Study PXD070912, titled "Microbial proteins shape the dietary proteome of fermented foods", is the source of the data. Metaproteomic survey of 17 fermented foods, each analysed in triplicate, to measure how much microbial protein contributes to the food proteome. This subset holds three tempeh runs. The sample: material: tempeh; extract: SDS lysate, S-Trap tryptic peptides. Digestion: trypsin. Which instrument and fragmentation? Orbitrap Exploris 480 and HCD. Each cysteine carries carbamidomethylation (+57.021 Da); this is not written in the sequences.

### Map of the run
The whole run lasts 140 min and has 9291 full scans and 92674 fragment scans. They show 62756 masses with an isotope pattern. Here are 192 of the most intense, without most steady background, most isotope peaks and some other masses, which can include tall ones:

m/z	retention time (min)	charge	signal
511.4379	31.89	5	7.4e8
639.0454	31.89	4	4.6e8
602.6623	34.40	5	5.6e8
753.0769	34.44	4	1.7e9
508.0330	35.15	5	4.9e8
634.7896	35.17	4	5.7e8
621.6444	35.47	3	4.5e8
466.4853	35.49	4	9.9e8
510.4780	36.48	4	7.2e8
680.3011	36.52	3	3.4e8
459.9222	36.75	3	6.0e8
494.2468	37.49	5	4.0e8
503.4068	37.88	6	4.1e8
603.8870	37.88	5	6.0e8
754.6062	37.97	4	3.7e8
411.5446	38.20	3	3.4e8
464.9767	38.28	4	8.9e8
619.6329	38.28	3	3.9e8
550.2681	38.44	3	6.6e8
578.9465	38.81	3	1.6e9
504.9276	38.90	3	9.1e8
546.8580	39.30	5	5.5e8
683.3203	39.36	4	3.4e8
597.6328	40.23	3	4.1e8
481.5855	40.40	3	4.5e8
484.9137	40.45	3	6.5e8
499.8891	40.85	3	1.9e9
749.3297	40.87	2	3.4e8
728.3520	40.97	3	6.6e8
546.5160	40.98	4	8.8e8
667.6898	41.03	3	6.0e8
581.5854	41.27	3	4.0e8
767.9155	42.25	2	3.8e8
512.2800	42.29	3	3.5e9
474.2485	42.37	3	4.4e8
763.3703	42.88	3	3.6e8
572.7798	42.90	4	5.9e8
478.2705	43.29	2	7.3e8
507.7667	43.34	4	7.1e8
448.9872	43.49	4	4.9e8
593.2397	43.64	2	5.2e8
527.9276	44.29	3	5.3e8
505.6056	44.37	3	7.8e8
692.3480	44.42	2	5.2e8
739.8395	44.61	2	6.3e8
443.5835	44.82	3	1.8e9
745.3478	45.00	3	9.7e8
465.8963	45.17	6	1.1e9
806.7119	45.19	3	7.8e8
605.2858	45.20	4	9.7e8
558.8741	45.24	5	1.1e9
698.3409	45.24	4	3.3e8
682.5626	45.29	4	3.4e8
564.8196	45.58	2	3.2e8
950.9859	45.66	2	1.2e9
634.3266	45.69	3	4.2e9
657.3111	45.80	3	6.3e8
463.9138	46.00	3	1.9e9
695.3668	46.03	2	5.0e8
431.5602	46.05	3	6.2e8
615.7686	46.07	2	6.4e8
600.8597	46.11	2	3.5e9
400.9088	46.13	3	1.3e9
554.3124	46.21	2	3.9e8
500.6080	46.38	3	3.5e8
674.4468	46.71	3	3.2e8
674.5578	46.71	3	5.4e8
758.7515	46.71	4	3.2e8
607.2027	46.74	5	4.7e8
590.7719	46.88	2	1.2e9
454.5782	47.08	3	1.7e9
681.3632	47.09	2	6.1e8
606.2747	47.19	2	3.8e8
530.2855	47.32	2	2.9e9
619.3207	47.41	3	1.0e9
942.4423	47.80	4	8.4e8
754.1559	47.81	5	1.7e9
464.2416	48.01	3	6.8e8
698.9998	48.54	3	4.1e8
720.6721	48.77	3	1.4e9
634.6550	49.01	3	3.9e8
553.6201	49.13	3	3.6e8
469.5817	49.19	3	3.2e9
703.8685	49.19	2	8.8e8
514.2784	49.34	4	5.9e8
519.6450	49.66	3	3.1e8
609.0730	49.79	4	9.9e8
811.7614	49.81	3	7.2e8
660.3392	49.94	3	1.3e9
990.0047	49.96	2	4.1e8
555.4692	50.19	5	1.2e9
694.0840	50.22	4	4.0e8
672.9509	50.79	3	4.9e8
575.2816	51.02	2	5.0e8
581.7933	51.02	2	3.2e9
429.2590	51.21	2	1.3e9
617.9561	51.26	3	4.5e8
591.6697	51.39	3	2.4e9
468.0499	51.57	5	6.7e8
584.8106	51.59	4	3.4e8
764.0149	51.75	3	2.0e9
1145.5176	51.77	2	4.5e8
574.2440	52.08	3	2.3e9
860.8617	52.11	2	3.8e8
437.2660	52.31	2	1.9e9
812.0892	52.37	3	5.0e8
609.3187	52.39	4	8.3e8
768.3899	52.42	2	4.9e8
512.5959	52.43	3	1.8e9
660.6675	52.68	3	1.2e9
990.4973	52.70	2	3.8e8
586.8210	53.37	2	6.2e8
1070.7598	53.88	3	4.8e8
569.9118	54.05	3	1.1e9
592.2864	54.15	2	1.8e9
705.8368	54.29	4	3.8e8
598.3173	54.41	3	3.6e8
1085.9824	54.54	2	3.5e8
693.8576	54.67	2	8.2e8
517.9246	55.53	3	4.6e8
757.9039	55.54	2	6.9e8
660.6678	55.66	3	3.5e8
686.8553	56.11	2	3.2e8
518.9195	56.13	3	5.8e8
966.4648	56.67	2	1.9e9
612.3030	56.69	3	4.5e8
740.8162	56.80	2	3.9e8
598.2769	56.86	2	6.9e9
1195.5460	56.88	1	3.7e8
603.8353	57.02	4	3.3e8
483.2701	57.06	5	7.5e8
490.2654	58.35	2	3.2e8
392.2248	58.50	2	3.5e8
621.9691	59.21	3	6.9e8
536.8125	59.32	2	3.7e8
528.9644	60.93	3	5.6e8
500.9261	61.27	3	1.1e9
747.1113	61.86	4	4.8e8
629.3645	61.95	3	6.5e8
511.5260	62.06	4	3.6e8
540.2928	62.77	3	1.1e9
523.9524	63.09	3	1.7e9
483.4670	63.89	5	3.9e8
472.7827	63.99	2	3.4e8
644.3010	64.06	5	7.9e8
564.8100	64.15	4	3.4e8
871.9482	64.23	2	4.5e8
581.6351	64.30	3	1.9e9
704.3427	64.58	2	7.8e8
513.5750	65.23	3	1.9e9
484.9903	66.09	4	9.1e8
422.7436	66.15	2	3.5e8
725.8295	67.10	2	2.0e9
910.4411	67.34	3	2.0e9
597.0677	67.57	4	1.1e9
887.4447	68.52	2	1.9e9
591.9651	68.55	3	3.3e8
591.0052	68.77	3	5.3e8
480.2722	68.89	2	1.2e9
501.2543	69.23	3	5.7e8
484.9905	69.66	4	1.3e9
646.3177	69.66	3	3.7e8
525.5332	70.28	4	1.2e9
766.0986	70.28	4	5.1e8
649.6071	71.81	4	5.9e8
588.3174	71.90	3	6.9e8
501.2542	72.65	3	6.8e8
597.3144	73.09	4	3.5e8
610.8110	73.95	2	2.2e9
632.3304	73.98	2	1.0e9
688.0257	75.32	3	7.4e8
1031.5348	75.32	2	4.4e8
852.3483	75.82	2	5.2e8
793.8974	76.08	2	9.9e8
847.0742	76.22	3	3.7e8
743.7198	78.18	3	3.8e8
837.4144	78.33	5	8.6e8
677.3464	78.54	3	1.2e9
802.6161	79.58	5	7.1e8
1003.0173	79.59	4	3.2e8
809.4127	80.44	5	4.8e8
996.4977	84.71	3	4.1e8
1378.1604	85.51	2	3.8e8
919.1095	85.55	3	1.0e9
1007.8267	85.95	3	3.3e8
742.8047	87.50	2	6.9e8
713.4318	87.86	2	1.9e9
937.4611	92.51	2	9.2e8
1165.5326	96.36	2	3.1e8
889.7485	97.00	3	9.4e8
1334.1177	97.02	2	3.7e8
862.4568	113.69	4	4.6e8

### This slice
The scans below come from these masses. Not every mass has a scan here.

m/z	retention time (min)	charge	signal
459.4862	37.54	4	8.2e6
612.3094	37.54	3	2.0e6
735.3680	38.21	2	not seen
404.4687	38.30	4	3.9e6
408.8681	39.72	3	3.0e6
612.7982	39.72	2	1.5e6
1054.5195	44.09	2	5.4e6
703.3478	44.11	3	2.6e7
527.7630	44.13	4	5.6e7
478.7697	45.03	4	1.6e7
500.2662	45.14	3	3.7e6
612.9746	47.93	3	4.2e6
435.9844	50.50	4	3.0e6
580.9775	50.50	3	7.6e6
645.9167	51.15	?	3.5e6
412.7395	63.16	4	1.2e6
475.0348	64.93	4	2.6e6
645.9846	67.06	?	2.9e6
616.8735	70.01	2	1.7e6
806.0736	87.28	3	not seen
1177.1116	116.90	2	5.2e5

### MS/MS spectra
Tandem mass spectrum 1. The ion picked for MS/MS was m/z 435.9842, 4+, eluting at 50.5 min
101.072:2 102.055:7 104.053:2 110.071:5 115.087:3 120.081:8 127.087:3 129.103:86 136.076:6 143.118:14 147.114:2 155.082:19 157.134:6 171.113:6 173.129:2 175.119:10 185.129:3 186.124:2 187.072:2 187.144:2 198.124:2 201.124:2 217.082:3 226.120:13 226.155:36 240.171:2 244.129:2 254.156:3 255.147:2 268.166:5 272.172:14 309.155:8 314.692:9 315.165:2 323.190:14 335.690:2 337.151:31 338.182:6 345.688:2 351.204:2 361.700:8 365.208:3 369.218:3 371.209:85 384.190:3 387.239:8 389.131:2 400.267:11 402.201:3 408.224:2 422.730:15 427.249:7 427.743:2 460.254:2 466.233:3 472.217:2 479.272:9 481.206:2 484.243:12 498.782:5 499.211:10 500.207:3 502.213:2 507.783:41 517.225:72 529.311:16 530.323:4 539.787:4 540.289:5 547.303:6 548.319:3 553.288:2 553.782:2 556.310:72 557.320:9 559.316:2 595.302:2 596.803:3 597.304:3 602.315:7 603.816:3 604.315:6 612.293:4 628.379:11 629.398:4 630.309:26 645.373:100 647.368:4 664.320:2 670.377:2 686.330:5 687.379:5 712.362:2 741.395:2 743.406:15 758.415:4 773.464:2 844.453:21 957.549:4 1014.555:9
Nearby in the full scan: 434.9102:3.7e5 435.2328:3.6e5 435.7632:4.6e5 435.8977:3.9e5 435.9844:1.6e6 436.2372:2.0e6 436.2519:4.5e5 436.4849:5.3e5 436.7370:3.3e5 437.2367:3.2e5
Fragment ions:
y1 +R	175.119
y2 +P	272.172
y3 +K	400.267
y4 +E	529.311
y5 +V	628.379
y5^2+	314.692
y6 +D	743.406
y7 +T	844.453
y7^2+	422.730
y8^2+ +L	479.272
y9 +G	1014.555
y9^2+	507.783
y10^2+ +P	556.310
y10^3+	371.209
b2 +KG	186.124
b3 +E	315.165
b4 +S	402.201
b5 +D	517.225
b6 +L	630.309
y2-17	255.147
y9-18^2+	498.782
y10-18^2+	547.303
b4-18	384.190
b5-18	499.211
a6	602.315
internal PG-28	127.087
internal GL-28	143.118
internal PG	155.082
internal GL	171.113
internal GE	187.072
internal ES	217.082
internal KP	226.155
internal LPG	268.166
internal GESD	389.131
internal PGLTD	484.243
immonium E	102.055
Best candidate: KGESDLPGLTDVEKPR - very high, 99%

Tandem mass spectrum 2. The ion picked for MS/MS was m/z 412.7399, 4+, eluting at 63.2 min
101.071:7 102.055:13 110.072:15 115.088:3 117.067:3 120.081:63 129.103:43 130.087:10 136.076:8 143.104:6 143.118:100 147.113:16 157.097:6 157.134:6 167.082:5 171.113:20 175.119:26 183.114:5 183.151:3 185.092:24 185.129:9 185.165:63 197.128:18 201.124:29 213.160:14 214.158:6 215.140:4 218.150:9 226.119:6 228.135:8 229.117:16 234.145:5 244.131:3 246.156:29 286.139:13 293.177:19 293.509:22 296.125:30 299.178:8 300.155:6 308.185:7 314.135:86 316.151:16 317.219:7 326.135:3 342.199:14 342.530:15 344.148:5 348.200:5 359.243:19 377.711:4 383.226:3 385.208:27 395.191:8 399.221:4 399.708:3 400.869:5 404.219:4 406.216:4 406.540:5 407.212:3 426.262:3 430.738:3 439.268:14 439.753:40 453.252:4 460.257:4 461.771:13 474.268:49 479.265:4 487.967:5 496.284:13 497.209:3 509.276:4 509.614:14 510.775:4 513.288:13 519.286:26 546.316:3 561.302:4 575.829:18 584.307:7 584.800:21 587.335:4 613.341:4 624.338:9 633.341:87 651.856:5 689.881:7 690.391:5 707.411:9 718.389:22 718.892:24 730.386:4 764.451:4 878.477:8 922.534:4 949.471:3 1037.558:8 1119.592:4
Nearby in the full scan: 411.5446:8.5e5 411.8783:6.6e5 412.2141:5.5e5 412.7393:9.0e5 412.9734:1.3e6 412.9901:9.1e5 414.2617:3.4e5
Fragment ions:
y1 +K	147.113
y2 +A	218.150
y3 +V	317.219
y6 +KFD	707.411
y8 +SK	922.534
y8^2+	461.771
y8^3+	308.185
y9 +D	1037.558
y9^2+	519.286
y10^2+ +I	575.829
y11^2+ +D	633.341
y12^2+ +I	689.881
y12^3+	460.257
y13^2+ +G	718.389
y13^3+	479.265
b2 +VI	213.160
y1-18	129.103
y1-17	130.087
y2-17	201.124
y5-18	561.302
y6-17	690.391
y8-17^2+	453.252
y9-17^2+	510.775
y11-18^2+	624.338
a2	185.165
internal GID	286.139
internal IDS	316.151
internal DID	344.148
internal IGID	399.221
immonium F	120.081
y13^2+ M+1	718.892
Best candidate: VIGIDIDSKKFDVAK - very high, 99%

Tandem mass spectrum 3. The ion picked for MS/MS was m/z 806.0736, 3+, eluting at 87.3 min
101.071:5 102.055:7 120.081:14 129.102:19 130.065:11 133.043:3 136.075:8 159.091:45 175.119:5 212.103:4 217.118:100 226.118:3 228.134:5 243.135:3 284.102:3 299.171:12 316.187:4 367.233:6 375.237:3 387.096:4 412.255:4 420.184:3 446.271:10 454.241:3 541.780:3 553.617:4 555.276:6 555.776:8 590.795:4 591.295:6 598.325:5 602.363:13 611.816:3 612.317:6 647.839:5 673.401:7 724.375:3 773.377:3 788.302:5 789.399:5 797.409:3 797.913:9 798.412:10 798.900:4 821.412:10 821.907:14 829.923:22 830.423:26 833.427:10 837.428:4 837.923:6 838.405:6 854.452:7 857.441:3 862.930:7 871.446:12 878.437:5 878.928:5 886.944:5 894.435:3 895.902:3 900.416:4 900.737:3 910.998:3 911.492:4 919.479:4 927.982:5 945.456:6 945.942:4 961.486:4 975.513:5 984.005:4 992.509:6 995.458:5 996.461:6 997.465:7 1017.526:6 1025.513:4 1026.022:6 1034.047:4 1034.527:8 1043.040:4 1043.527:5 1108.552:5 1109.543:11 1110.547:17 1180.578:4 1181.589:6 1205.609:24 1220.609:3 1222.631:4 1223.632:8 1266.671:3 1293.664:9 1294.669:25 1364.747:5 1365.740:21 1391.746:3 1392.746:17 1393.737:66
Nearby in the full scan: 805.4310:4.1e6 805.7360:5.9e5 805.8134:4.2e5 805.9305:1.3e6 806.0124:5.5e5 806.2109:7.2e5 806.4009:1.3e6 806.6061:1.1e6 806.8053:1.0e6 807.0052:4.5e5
Fragment ions: none made
Best candidate: unknown

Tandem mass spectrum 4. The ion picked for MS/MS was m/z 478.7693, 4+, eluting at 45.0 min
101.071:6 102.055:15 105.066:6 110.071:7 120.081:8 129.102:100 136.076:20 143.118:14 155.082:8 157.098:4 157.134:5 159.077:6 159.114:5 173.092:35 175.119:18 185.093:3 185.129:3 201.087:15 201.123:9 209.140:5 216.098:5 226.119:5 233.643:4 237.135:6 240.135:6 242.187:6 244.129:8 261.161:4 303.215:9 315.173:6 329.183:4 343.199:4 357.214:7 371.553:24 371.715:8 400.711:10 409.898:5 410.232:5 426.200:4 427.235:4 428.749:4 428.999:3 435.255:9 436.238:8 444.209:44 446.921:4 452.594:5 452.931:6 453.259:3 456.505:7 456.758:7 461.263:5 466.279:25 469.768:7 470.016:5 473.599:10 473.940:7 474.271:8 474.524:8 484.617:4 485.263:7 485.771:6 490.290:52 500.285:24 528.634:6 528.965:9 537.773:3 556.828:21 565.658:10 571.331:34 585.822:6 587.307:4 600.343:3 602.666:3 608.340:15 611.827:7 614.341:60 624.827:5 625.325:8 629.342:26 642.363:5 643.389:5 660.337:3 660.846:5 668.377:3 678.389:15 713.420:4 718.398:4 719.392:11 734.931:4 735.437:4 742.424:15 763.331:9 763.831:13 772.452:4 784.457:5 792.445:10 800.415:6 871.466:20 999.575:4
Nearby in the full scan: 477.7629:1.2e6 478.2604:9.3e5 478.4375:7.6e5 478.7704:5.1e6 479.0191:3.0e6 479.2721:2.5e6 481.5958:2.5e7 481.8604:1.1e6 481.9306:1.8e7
Fragment ions: none made
Best candidate: no peptide assigned

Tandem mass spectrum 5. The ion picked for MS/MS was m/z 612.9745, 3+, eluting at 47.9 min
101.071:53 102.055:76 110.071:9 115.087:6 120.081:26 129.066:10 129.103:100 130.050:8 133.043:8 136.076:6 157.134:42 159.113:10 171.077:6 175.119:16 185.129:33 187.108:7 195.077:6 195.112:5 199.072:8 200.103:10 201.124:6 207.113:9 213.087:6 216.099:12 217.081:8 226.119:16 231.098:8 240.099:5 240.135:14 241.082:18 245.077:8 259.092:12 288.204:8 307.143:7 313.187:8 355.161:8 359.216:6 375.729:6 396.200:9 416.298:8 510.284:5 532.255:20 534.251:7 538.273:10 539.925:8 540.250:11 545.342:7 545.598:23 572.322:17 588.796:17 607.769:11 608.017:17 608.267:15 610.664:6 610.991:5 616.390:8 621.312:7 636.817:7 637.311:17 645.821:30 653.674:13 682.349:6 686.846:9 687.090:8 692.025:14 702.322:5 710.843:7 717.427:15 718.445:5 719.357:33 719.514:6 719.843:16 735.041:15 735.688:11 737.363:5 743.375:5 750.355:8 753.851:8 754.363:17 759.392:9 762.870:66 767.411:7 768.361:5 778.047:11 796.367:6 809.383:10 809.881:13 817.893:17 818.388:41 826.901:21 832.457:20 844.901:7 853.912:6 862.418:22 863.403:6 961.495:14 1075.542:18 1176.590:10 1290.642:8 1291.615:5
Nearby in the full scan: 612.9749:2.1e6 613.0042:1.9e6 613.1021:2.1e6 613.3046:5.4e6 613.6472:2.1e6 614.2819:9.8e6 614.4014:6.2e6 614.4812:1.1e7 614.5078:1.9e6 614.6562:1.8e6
Fragment ions:
y1 +R	175.119
y2 +L	288.204
y3 +K	416.298
y4 +E	545.342
y6 +TA	717.427
y6^2+	359.216
y7 +D	832.457
y8 +E	961.495
y9 +N	1075.542
y9^2+	538.273
y10 +T	1176.590
y10^2+	588.796
y11 +N	1290.642
y11^2+	645.821
y12^2+ +F	719.357
y13^2+ +S	762.870
y14^2+ +Q	826.901
y15^2+ +A	862.418
b2 +LA	185.129
b3 +Q	313.187
y11-18^2+	636.817
y11-17^2+	637.311
y12-17^2+	710.843
y13-17^2+	754.363
y14-18^2+	817.893
y14-17^2+	818.388
y15-17^2+	853.912
a2	157.134
internal DT-18	199.072
internal AQ	200.103
internal QS	216.099
internal DT	217.081
internal ED	245.077
immonium Q	101.071
immonium E	102.055
immonium F	120.081
Best candidate: LAQSFNTNEDTAEKLR - very high, 99%

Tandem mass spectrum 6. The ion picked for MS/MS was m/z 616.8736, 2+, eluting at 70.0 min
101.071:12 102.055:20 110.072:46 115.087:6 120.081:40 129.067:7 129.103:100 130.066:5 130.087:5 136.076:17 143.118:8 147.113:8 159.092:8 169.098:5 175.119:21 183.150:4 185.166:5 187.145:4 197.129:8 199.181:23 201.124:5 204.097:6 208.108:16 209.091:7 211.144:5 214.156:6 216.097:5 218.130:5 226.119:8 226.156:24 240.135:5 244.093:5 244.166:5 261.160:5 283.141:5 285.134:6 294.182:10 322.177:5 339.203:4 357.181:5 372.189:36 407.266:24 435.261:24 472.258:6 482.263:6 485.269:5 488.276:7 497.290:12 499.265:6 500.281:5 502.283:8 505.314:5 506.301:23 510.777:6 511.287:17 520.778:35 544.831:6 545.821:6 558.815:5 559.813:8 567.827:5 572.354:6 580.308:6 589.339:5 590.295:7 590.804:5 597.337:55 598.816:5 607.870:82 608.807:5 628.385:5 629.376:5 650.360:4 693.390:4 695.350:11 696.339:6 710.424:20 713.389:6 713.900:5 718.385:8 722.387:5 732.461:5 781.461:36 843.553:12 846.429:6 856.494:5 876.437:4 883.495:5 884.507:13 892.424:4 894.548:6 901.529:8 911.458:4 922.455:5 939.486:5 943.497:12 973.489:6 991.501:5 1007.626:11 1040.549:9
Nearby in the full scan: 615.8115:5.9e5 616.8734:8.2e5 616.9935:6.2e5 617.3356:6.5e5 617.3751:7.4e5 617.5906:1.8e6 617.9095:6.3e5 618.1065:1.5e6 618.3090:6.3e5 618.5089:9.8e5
Fragment ions:
y2 +NA	204.097
y4 +PA	372.189
y5 +K	500.281
y6 +P	597.337
y7 +L	710.424
y8 +A	781.461
y9 +I	894.548
y10 +L	1007.626
b2 +QP	226.119
b3 +L	339.203
b11^2+	572.354
y6-17	580.308
y7-17	693.390
b2-18	208.108
b2-17	209.091
b3-17	322.177
b4-17	435.261
b5-18	505.314
b5-17	506.301
b8-18	843.553
a1	101.071
p-18^2+	607.870
internal PAN	283.141
Best candidate: QPLIALPKPANA - very high, 99%

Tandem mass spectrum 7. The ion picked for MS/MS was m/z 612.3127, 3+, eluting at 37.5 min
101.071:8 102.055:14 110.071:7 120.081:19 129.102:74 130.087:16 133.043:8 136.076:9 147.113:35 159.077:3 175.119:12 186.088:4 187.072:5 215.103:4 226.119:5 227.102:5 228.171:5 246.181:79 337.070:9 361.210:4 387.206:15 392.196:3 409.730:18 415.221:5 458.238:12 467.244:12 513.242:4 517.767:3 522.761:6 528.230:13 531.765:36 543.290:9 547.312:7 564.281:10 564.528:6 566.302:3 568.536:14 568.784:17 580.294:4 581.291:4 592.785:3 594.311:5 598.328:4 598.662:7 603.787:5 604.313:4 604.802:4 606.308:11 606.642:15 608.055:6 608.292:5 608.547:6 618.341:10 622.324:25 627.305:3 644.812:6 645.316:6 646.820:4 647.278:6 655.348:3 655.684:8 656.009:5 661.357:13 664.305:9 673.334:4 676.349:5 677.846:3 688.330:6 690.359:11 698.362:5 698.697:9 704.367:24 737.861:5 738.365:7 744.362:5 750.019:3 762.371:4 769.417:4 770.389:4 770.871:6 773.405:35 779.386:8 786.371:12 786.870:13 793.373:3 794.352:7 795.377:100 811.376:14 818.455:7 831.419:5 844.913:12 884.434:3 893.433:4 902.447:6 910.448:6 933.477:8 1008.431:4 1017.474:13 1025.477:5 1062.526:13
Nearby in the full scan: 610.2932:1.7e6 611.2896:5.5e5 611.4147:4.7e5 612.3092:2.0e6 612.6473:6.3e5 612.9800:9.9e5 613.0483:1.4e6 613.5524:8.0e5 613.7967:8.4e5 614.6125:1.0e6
Fragment ions:
y1 +K	147.113
y2 +V	246.181
y3 +D	361.210
y5 +SV	547.312
y6 +E	676.349
y7 +P	773.405
y7^2+	387.206
y8 +E	902.447
y9 +D	1017.474
y11^2+ +FK	646.820
b4	543.290
b5 +F	690.359
b6 +K	818.455
b6^2+	409.730
b7 +D	933.477
b7^2+	467.244
b8 +E	1062.526
b8^2+	531.765
b9^2+ +P	580.294
b10^2+ +E	644.812
b11^2+ +S	688.330
b12^2+ +V	737.861
b13^2+ +D	795.377
b14^2+ +V	844.913
y1-18	129.102
y1-17	130.087
y2-18	228.171
y8-18	884.434
y10-18^2+	564.281
b5-17	673.334
b7-18^2+	458.238
b8-18^2+	522.761
b13-18^2+	786.371
b13-17^2+	786.870
p-18^3+	606.308
p-17^3+	606.642
internal VD	215.103
internal EP	227.102
internal PESVD	528.230
immonium E	102.055
immonium F	120.081
b10^2+ M+1	645.316
b12^2+ M+1	738.365
Best candidate: KREEFKDEPESVDVK - very high, 99%

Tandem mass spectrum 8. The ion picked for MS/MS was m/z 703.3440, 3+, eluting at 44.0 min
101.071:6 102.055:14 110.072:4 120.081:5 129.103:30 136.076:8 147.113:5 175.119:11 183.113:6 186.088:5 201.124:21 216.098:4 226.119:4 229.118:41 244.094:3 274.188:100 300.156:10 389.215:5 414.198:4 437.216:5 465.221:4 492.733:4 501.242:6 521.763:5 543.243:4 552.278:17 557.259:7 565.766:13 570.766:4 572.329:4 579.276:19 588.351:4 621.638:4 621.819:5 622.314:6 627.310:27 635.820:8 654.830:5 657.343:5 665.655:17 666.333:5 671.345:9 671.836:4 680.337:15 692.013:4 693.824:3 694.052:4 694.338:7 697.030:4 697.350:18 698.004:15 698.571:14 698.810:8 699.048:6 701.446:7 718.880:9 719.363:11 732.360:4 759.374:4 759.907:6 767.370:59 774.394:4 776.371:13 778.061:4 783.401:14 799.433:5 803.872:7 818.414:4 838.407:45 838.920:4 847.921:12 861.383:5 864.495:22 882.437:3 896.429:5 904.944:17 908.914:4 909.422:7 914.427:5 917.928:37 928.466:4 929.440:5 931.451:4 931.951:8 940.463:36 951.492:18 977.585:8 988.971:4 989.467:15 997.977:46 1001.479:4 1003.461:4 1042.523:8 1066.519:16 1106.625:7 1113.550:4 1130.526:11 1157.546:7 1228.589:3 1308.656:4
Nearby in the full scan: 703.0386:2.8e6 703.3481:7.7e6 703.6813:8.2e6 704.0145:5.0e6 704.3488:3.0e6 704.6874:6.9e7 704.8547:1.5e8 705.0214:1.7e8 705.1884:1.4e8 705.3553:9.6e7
Fragment ions:
y1 +R	175.119
y2 +V	274.188
y3 +D	389.215
y4 +Y	552.278
y5 +Q	680.337
y6 +S	767.370
y7 +A	838.407
y8 +L	951.492
y9 +D	1066.519
y11 +NK	1308.656
y11^2+	654.830
y12^2+ +K	718.880
y13^2+ +E	783.401
y14^2+ +E	847.921
y15^2+ +N	904.944
y16^2+ +A	940.463
y17^2+ +D	997.977
y17^3+	665.655
b2 +ID	229.118
b3 +A	300.156
b4 +N	414.198
b5 +E	543.243
b8 +EKN	914.427
b9 +K	1042.523
b9^2+	521.763
b10 +D	1157.546
b10^2+	579.276
b11^2+ +L	635.820
b16^2+	917.928
y13-18^2+	774.394
y14-18^2+	838.920
y16-18^2+	931.451
y16-17^2+	931.951
y17-18^2+	988.971
y17-17^2+	989.467
b10-17^2+	570.766
b11-17^2+	627.310
b16-18^2+	908.914
b16-17^2+	909.422
a2	201.124
p-18^3+	697.350
internal AN	186.088
internal SQ	216.098
internal NE	244.094
immonium Q	101.071
immonium E	102.055
immonium Y	136.076
Best candidate: IDANEEKNKDLASQYDVR - very high, 99%

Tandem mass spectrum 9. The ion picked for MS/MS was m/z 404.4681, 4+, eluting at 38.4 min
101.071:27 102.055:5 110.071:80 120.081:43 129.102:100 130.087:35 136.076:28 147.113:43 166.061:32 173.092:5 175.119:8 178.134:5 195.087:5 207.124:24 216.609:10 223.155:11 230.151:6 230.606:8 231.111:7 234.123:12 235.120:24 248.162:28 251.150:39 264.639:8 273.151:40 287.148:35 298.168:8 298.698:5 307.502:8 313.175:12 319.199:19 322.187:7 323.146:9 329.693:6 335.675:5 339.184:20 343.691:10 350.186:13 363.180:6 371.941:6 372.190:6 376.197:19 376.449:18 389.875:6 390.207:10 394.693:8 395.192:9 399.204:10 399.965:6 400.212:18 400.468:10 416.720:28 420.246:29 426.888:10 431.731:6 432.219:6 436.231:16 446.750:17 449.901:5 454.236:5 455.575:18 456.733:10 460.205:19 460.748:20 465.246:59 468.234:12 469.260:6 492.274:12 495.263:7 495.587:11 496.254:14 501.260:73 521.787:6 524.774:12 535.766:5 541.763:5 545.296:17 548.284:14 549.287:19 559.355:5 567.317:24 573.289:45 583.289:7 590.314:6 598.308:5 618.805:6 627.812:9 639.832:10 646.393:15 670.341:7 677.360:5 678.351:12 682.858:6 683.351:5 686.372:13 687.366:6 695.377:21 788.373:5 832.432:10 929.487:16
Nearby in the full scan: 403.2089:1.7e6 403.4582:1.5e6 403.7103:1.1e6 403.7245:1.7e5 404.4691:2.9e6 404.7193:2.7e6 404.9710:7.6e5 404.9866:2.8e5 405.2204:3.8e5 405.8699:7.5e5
Fragment ions:
y1 +K	147.113
y2 +T	248.162
y3 +A	319.199
y4 +T	420.246
y5 +F	567.317
y6 +Q	695.377
y7 +H	832.432
y7^2+	416.720
y8 +P	929.487
y8^2+	465.246
y9^2+ +L	521.787
y10^2+ +H	590.314
y12^2+ +GQ	682.858
y12^3+	455.575
y13^3+ +H	501.260
y13^4+	376.197
b2 +IH	251.150
b4 +GQ	436.231
b5 +H	573.289
b5^2+	287.148
b6 +L	686.372
b6^2+	343.691
b8^2+ +PH	460.748
b8^3+	307.502
b9^2+ +Q	524.774
b9^3+	350.186
b10^2+ +F	598.308
b10^3+	399.204
y1-18	129.102
y1-17	130.087
y2-18	230.151
y6-18	677.360
y6-17	678.351
y6-18^2+	339.184
y8-17^2+	456.733
b11-18^2+	639.832
a2	223.155
a5	545.296
p-18^4+	399.965
p-17^4+	400.212
internal TA	173.092
internal HG	195.087
internal PH-28	207.124
internal PH	235.120
internal HGQ	323.146
internal PHQ	363.180
internal HGQH	460.205
immonium Q	101.071
immonium H	110.071
immonium F	120.081
y13^4+ M+1	376.449
Best candidate: IHGQHLPHQFTATK - very high, 99%

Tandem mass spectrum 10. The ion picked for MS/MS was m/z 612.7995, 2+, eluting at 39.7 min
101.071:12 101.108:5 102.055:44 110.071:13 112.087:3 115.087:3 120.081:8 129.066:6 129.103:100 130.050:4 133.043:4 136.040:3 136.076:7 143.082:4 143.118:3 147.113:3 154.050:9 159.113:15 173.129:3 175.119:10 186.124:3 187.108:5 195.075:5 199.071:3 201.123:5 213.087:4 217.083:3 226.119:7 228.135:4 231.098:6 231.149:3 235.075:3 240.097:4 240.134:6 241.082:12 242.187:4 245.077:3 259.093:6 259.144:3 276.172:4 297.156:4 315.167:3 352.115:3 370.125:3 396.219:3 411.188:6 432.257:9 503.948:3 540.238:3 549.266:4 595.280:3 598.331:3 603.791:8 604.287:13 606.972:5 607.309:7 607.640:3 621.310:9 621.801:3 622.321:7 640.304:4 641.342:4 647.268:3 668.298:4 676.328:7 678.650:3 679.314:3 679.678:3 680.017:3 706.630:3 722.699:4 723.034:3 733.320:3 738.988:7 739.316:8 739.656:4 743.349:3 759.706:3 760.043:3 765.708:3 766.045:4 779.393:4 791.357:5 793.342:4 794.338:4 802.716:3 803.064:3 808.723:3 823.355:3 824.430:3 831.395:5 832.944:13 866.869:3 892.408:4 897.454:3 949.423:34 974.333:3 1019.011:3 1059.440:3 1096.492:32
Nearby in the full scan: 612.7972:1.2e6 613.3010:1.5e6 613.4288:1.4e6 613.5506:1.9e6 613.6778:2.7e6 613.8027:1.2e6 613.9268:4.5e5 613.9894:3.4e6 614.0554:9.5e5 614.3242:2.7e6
Fragment ions:
y1 +R	175.119
y4 +GLS	432.257
y6 +ED	676.328
y7 +D	791.357
y8 +T	892.408
y9 +G	949.423
y10 +F	1096.492
b2 +KF	276.172
b5 +GTD	549.266
b7 +ED	793.342
y10-17^2+	540.238
b2-17	259.144
a1	101.108
p-18^2+	603.791
p-17^2+	604.287
immonium E	102.055
immonium R-17	112.087
immonium F	120.081
Best candidate: KFGTDEDGLSR - very high, 99%

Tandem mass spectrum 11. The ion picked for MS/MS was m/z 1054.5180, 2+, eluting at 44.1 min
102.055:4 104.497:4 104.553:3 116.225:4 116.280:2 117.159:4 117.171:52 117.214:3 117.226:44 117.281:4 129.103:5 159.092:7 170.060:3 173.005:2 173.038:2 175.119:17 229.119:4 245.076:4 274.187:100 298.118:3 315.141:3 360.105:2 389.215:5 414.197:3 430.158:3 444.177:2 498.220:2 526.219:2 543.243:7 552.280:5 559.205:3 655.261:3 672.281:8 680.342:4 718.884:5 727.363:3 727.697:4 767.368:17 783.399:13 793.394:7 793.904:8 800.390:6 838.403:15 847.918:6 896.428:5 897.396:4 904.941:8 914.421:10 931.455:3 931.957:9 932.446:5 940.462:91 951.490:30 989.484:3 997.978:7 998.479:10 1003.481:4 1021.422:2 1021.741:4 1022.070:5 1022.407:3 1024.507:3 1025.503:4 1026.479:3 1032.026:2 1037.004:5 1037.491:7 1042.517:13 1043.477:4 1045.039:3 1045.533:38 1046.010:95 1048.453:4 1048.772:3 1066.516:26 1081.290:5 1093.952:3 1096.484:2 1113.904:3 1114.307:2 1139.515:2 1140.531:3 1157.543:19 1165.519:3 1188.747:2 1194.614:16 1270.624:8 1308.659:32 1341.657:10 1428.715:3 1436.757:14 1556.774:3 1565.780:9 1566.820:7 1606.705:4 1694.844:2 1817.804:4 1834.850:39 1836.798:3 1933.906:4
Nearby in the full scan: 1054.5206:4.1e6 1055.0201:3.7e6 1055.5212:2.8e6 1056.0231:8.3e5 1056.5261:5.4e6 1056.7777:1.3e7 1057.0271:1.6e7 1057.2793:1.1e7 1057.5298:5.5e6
Same neutral mass as scan 8, in a different charge state and at about the same time. Recurring here: scan 8's y9, y11, y12^2+, y13^2+, y14^2+, y15^2+, y16^2+ and y17^2+.
Fragment ions:
y1 +R	175.119
y2 +V	274.187
y3 +D	389.215
y4 +Y	552.280
y5 +Q	680.342
y6 +S	767.368
y7 +A	838.403
y8 +L	951.490
y9 +D	1066.516
y10 +K	1194.614
y11 +N	1308.659
y12 +K	1436.757
y12^2+	718.884
y13 +E	1565.780
y13^2+	783.399
y14 +E	1694.844
y14^2+	847.918
y15^2+ +N	904.941
y16^2+ +A	940.462
y17^2+ +D	997.978
b2 +ID	229.119
b4 +AN	414.197
b5 +E	543.243
b6 +E	672.281
b7 +K	800.390
b8 +N	914.421
b9 +K	1042.517
b10 +D	1157.543
b11 +L	1270.624
b12 +A	1341.657
b13 +S	1428.715
b14 +Q	1556.774
b16 +YD	1834.850
b17 +V	1933.906
y16-18^2+	931.455
y16-17^2+	931.957
b5-17	526.219
b6-17	655.261
b8-18	896.428
b8-17	897.396
b9-18	1024.507
b9-17	1025.503
b10-18	1139.515
b10-17	1140.531
b16-17	1817.804
p-17^2+	1046.010
internal DANE	430.158
immonium E	102.055
y17^2+ M+1	998.479
Best candidate: IDANEEKNKDLASQYDVR - very high, 99%

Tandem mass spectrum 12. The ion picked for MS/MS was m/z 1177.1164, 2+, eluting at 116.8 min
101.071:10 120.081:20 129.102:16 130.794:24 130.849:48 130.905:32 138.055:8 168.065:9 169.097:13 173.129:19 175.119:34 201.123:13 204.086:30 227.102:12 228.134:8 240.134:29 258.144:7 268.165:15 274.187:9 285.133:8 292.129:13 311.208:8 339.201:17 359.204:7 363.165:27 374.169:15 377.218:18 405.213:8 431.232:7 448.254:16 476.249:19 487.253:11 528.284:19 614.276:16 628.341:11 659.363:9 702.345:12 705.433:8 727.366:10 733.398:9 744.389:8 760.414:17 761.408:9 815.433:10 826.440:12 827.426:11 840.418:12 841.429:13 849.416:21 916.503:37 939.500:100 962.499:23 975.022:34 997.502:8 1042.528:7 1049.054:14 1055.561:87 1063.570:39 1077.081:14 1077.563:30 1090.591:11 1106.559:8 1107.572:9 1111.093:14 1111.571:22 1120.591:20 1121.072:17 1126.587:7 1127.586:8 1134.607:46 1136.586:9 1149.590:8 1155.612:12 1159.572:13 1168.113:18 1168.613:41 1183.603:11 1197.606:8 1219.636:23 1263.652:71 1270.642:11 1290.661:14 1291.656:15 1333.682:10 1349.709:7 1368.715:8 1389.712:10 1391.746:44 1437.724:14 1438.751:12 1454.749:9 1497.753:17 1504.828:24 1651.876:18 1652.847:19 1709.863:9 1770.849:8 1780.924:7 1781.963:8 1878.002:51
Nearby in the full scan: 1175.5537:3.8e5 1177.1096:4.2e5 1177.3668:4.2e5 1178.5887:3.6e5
Fragment ions:
y1 +R	175.119
y2 +V	274.187
y6	760.414
y8 +GV	916.503
y9 +F	1063.570
y10 +A	1134.607
y11 +E	1263.652
y12 +K	1391.746
y13 +L	1504.828
y15 +EF	1780.924
y16 +P	1878.002
y16^2+	939.500
y17^2+ +A	975.022
b2 +LS	201.123
b3 +G	258.144
b4 +F	405.213
b5 +A	476.249
b7 +PE	702.345
b8 +F	849.416
b9 +L	962.499
b10 +K	1090.591
b11 +E	1219.636
b12 +A	1290.661
y20-18^2+	1111.571
b3-18	240.134
a2	173.129
a4	377.218
a5	448.254
p-18^2+	1168.113
p-17^2+	1168.613
internal AP	169.097
internal PE	227.102
internal SGF	292.129
internal SGFA	363.165
internal PEF	374.169
internal PEFL	487.253
internal PEFLKE	744.389
immonium Q	101.071
immonium F	120.081
b12 M+1	1291.656
Best candidate: LSGFAPEFLKEAFGVNMQIVR - very high, 99%

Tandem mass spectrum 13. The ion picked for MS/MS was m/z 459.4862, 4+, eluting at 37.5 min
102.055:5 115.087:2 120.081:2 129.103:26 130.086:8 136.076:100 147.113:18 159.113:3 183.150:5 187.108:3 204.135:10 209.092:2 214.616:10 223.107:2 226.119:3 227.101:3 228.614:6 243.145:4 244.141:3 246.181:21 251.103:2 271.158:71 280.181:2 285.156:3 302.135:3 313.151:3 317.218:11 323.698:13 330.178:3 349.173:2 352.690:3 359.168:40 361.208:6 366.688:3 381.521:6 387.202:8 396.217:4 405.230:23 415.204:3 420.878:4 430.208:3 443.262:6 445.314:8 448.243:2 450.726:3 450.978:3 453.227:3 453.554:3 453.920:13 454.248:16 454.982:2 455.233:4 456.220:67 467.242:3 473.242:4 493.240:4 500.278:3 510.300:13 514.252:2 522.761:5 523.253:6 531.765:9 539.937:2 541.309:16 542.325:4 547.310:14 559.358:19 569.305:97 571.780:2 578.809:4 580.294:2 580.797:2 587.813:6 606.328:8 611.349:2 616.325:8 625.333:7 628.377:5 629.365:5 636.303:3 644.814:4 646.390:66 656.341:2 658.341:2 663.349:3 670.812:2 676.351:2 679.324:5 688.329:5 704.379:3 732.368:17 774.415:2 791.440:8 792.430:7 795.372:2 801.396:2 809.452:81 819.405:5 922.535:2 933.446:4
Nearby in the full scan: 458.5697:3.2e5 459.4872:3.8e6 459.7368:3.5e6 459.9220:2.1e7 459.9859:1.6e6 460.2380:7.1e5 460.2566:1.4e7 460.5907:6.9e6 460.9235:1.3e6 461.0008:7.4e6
The same neutral mass as scan 7, in a different charge state and at about the same time. The peaks in common include scan 7's b11^2+, b13^2+, y1, y2, y3, y5, y6 and y7^2+.
Fragment ions:
y1 +K	147.113
y2 +V	246.181
y3 +D	361.208
y5 +SV	547.310
y6 +E	676.351
y7^2+ +P	387.202
b7^2+	467.242
b8^2+ +E	531.765
b9^2+ +P	580.294
b10^2+ +E	644.814
b10^3+	430.208
b11^2+ +S	688.329
b13^2+ +VD	795.372
y1-18	129.103
y1-17	130.086
y6-18	658.341
b8-18^2+	522.761
b8-17^2+	523.253
b9-17^2+	571.780
b10-17^2+	636.303
b11-18^2+	679.324
p-18^4+	454.982
p-17^4+	455.233
immonium E	102.055
immonium F	120.081
b9^2+ M+1	580.797
Best candidate: KREEFKDEPESVDVK - high, 90%
Probable second peptide in the scan: SRDPIYSNKLGK [z=3] - y2 204.135, b2 244.141, y3 317.218, b3 359.168, y4 445.314, b4 456.220, y5 559.358, b5 569.305, y6 646.390, b6 732.368, y7 809.452, b7 819.405, y8 922.535, b8 933.446

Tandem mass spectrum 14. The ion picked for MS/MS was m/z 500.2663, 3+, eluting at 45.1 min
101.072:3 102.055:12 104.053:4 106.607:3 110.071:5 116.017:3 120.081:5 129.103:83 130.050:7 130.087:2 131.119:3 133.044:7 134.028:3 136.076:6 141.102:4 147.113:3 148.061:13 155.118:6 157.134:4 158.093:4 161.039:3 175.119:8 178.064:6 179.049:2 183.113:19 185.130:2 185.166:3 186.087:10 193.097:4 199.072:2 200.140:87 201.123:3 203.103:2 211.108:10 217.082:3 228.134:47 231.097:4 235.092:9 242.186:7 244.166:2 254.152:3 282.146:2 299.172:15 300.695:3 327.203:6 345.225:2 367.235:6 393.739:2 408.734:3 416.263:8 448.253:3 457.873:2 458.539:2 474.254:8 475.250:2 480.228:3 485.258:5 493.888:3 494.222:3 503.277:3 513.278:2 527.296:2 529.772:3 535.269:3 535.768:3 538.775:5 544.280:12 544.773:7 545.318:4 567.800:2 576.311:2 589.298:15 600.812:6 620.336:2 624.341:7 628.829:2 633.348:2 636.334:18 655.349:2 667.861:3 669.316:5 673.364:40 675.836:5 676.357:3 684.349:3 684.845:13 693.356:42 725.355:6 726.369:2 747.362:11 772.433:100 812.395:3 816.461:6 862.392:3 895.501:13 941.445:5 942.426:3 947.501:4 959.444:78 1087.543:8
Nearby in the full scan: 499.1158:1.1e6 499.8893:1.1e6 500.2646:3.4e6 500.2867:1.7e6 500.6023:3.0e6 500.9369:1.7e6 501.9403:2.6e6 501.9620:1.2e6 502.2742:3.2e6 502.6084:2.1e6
Fragment ions:
y1 +E	148.061
y2 +S	235.092
y6	747.362
y7 +D	862.392
y8 +P	959.444
y8^2+	480.228
y9 +K	1087.543
y9^2+	544.280
y10^2+ +L	600.812
y11^2+ +A	636.334
y12^2+ +N	693.356
b2 +LN	228.134
b3 +A	299.172
y1-18	130.050
y2-18	217.082
y8-18	941.445
y8-17	942.426
y9-18^2+	535.269
y12-18^2+	684.349
y12-17^2+	684.845
b2-17	211.108
b3-17	282.146
b9-17^2+	503.277
b11-17^2+	624.341
b12-17^2+	667.861
a2	200.140
internal AL-28	157.134
internal NA-28	158.093
internal AL	185.130
internal NA	186.087
internal LK	242.186
internal NRIE	513.278
internal PDNRIE	725.355
immonium E	102.055
y9-18^2+ M+1	535.768
Best candidate: LNALKPDNRIESE - very high, 99%

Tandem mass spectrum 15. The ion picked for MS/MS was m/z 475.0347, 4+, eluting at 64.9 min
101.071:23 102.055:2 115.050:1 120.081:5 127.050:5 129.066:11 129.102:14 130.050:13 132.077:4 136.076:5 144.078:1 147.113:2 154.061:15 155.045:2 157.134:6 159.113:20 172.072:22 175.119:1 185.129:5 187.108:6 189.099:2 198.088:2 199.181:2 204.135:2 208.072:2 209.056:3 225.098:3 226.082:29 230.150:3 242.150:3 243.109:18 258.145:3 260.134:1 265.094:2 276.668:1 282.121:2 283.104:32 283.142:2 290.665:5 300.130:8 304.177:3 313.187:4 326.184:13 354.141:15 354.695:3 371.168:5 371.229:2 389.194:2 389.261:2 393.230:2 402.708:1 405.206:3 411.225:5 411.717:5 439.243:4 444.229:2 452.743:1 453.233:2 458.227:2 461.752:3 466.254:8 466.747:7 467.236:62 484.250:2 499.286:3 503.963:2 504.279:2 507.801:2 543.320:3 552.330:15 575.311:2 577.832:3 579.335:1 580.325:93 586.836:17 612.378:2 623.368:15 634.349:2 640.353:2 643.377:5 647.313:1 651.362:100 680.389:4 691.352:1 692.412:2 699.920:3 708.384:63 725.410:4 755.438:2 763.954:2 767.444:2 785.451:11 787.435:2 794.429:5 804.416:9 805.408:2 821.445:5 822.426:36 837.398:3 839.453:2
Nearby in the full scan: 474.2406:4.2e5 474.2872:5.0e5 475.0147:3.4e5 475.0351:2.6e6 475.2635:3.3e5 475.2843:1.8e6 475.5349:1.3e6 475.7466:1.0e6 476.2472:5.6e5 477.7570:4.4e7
Fragment ions:
y1 +K	147.113
y2 +G	204.135
y5 +N[+0.9840]GK	504.279
y6 +A	575.311
y8 +PL	785.451
y8^2+	393.230
y10^2+ +TK	507.801
y11^2+ +A	543.320
y12^2+ +S	586.836
y13^2+ +I	643.377
y14^2+ +L	699.920
y15^2+ +Q	763.954
b2 +SV	187.108
b3 +A	258.145
b4 +L	371.229
b5 +Q	499.286
b6 +L	612.378
y1-18	129.102
y12-18^2+	577.832
y15-17^2+	755.438
a2	159.113
a3	230.150
immonium Q	101.071
Best candidate: SVALQLISATKPLAN[+0.9840]GKGK - high, 85%

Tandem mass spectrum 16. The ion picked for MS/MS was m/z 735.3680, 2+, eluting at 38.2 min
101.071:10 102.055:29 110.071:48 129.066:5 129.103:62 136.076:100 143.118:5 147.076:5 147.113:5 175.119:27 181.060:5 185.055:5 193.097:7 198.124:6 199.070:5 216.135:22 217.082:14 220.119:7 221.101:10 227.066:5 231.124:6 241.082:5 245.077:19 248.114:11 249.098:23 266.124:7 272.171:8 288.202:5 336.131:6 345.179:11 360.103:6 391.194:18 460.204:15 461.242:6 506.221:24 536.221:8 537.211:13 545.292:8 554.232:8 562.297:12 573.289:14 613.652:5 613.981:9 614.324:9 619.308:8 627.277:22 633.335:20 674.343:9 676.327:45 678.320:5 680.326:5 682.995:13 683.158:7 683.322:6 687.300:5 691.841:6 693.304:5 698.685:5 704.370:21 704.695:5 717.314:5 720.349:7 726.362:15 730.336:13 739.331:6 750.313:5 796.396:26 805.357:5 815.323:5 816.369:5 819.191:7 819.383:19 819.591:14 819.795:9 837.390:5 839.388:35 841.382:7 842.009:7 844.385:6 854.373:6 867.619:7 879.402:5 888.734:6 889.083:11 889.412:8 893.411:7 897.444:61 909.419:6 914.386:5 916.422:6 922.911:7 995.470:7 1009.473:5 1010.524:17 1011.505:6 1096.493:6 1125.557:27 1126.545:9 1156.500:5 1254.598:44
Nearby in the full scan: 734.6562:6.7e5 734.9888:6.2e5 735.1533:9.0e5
Fragment ions:
y1 +R	175.119
y4 +SQA	461.242
y5 +T	562.297
y6 +A	633.335
y7 +Y	796.396
y8 +T	897.444
y9 +I	1010.524
y10 +D	1125.557
y11 +E	1254.598
y12^2+ +K	691.841
b2 +SK	216.135
b3 +E	345.179
b4 +D	460.204
b5 +I	573.289
b6 +T	674.343
b7 +Y	837.390
b9 +AT	1009.473
b2-18	198.124
b7-18	819.383
a5	545.292
p-18^2+	726.362
immonium Q	101.071
immonium E	102.055
immonium Y	136.076
Best candidate: SKEDITYATSQAR - very high, 99%

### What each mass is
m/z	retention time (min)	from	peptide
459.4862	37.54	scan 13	KREEFKDEPESVDVK
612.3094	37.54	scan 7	KREEFKDEPESVDVK
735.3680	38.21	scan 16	SKEDITYATSQAR
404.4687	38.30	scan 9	IHGQHLPHQFTATK
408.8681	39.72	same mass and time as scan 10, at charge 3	KFGTDEDGLSR
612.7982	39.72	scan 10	KFGTDEDGLSR
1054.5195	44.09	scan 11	IDANEEKNKDLASQYDVR
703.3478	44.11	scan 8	IDANEEKNKDLASQYDVR
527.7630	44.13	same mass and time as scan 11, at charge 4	IDANEEKNKDLASQYDVR
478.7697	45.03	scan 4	no label
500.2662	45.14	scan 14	LNALKPDNRIESE
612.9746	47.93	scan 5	LAQSFNTNEDTAEKLR
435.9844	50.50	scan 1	KGESDLPGLTDVEKPR
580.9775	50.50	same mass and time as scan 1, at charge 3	KGESDLPGLTDVEKPR
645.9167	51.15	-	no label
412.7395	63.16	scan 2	VIGIDIDSKKFDVAK
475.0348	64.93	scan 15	SVALQLISATKPLAN[+0.9840]GKGK
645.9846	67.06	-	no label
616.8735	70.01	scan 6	QPLIALPKPANA
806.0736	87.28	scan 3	no label
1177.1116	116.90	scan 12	LSGFAPEFLKEAFGVNMQIVR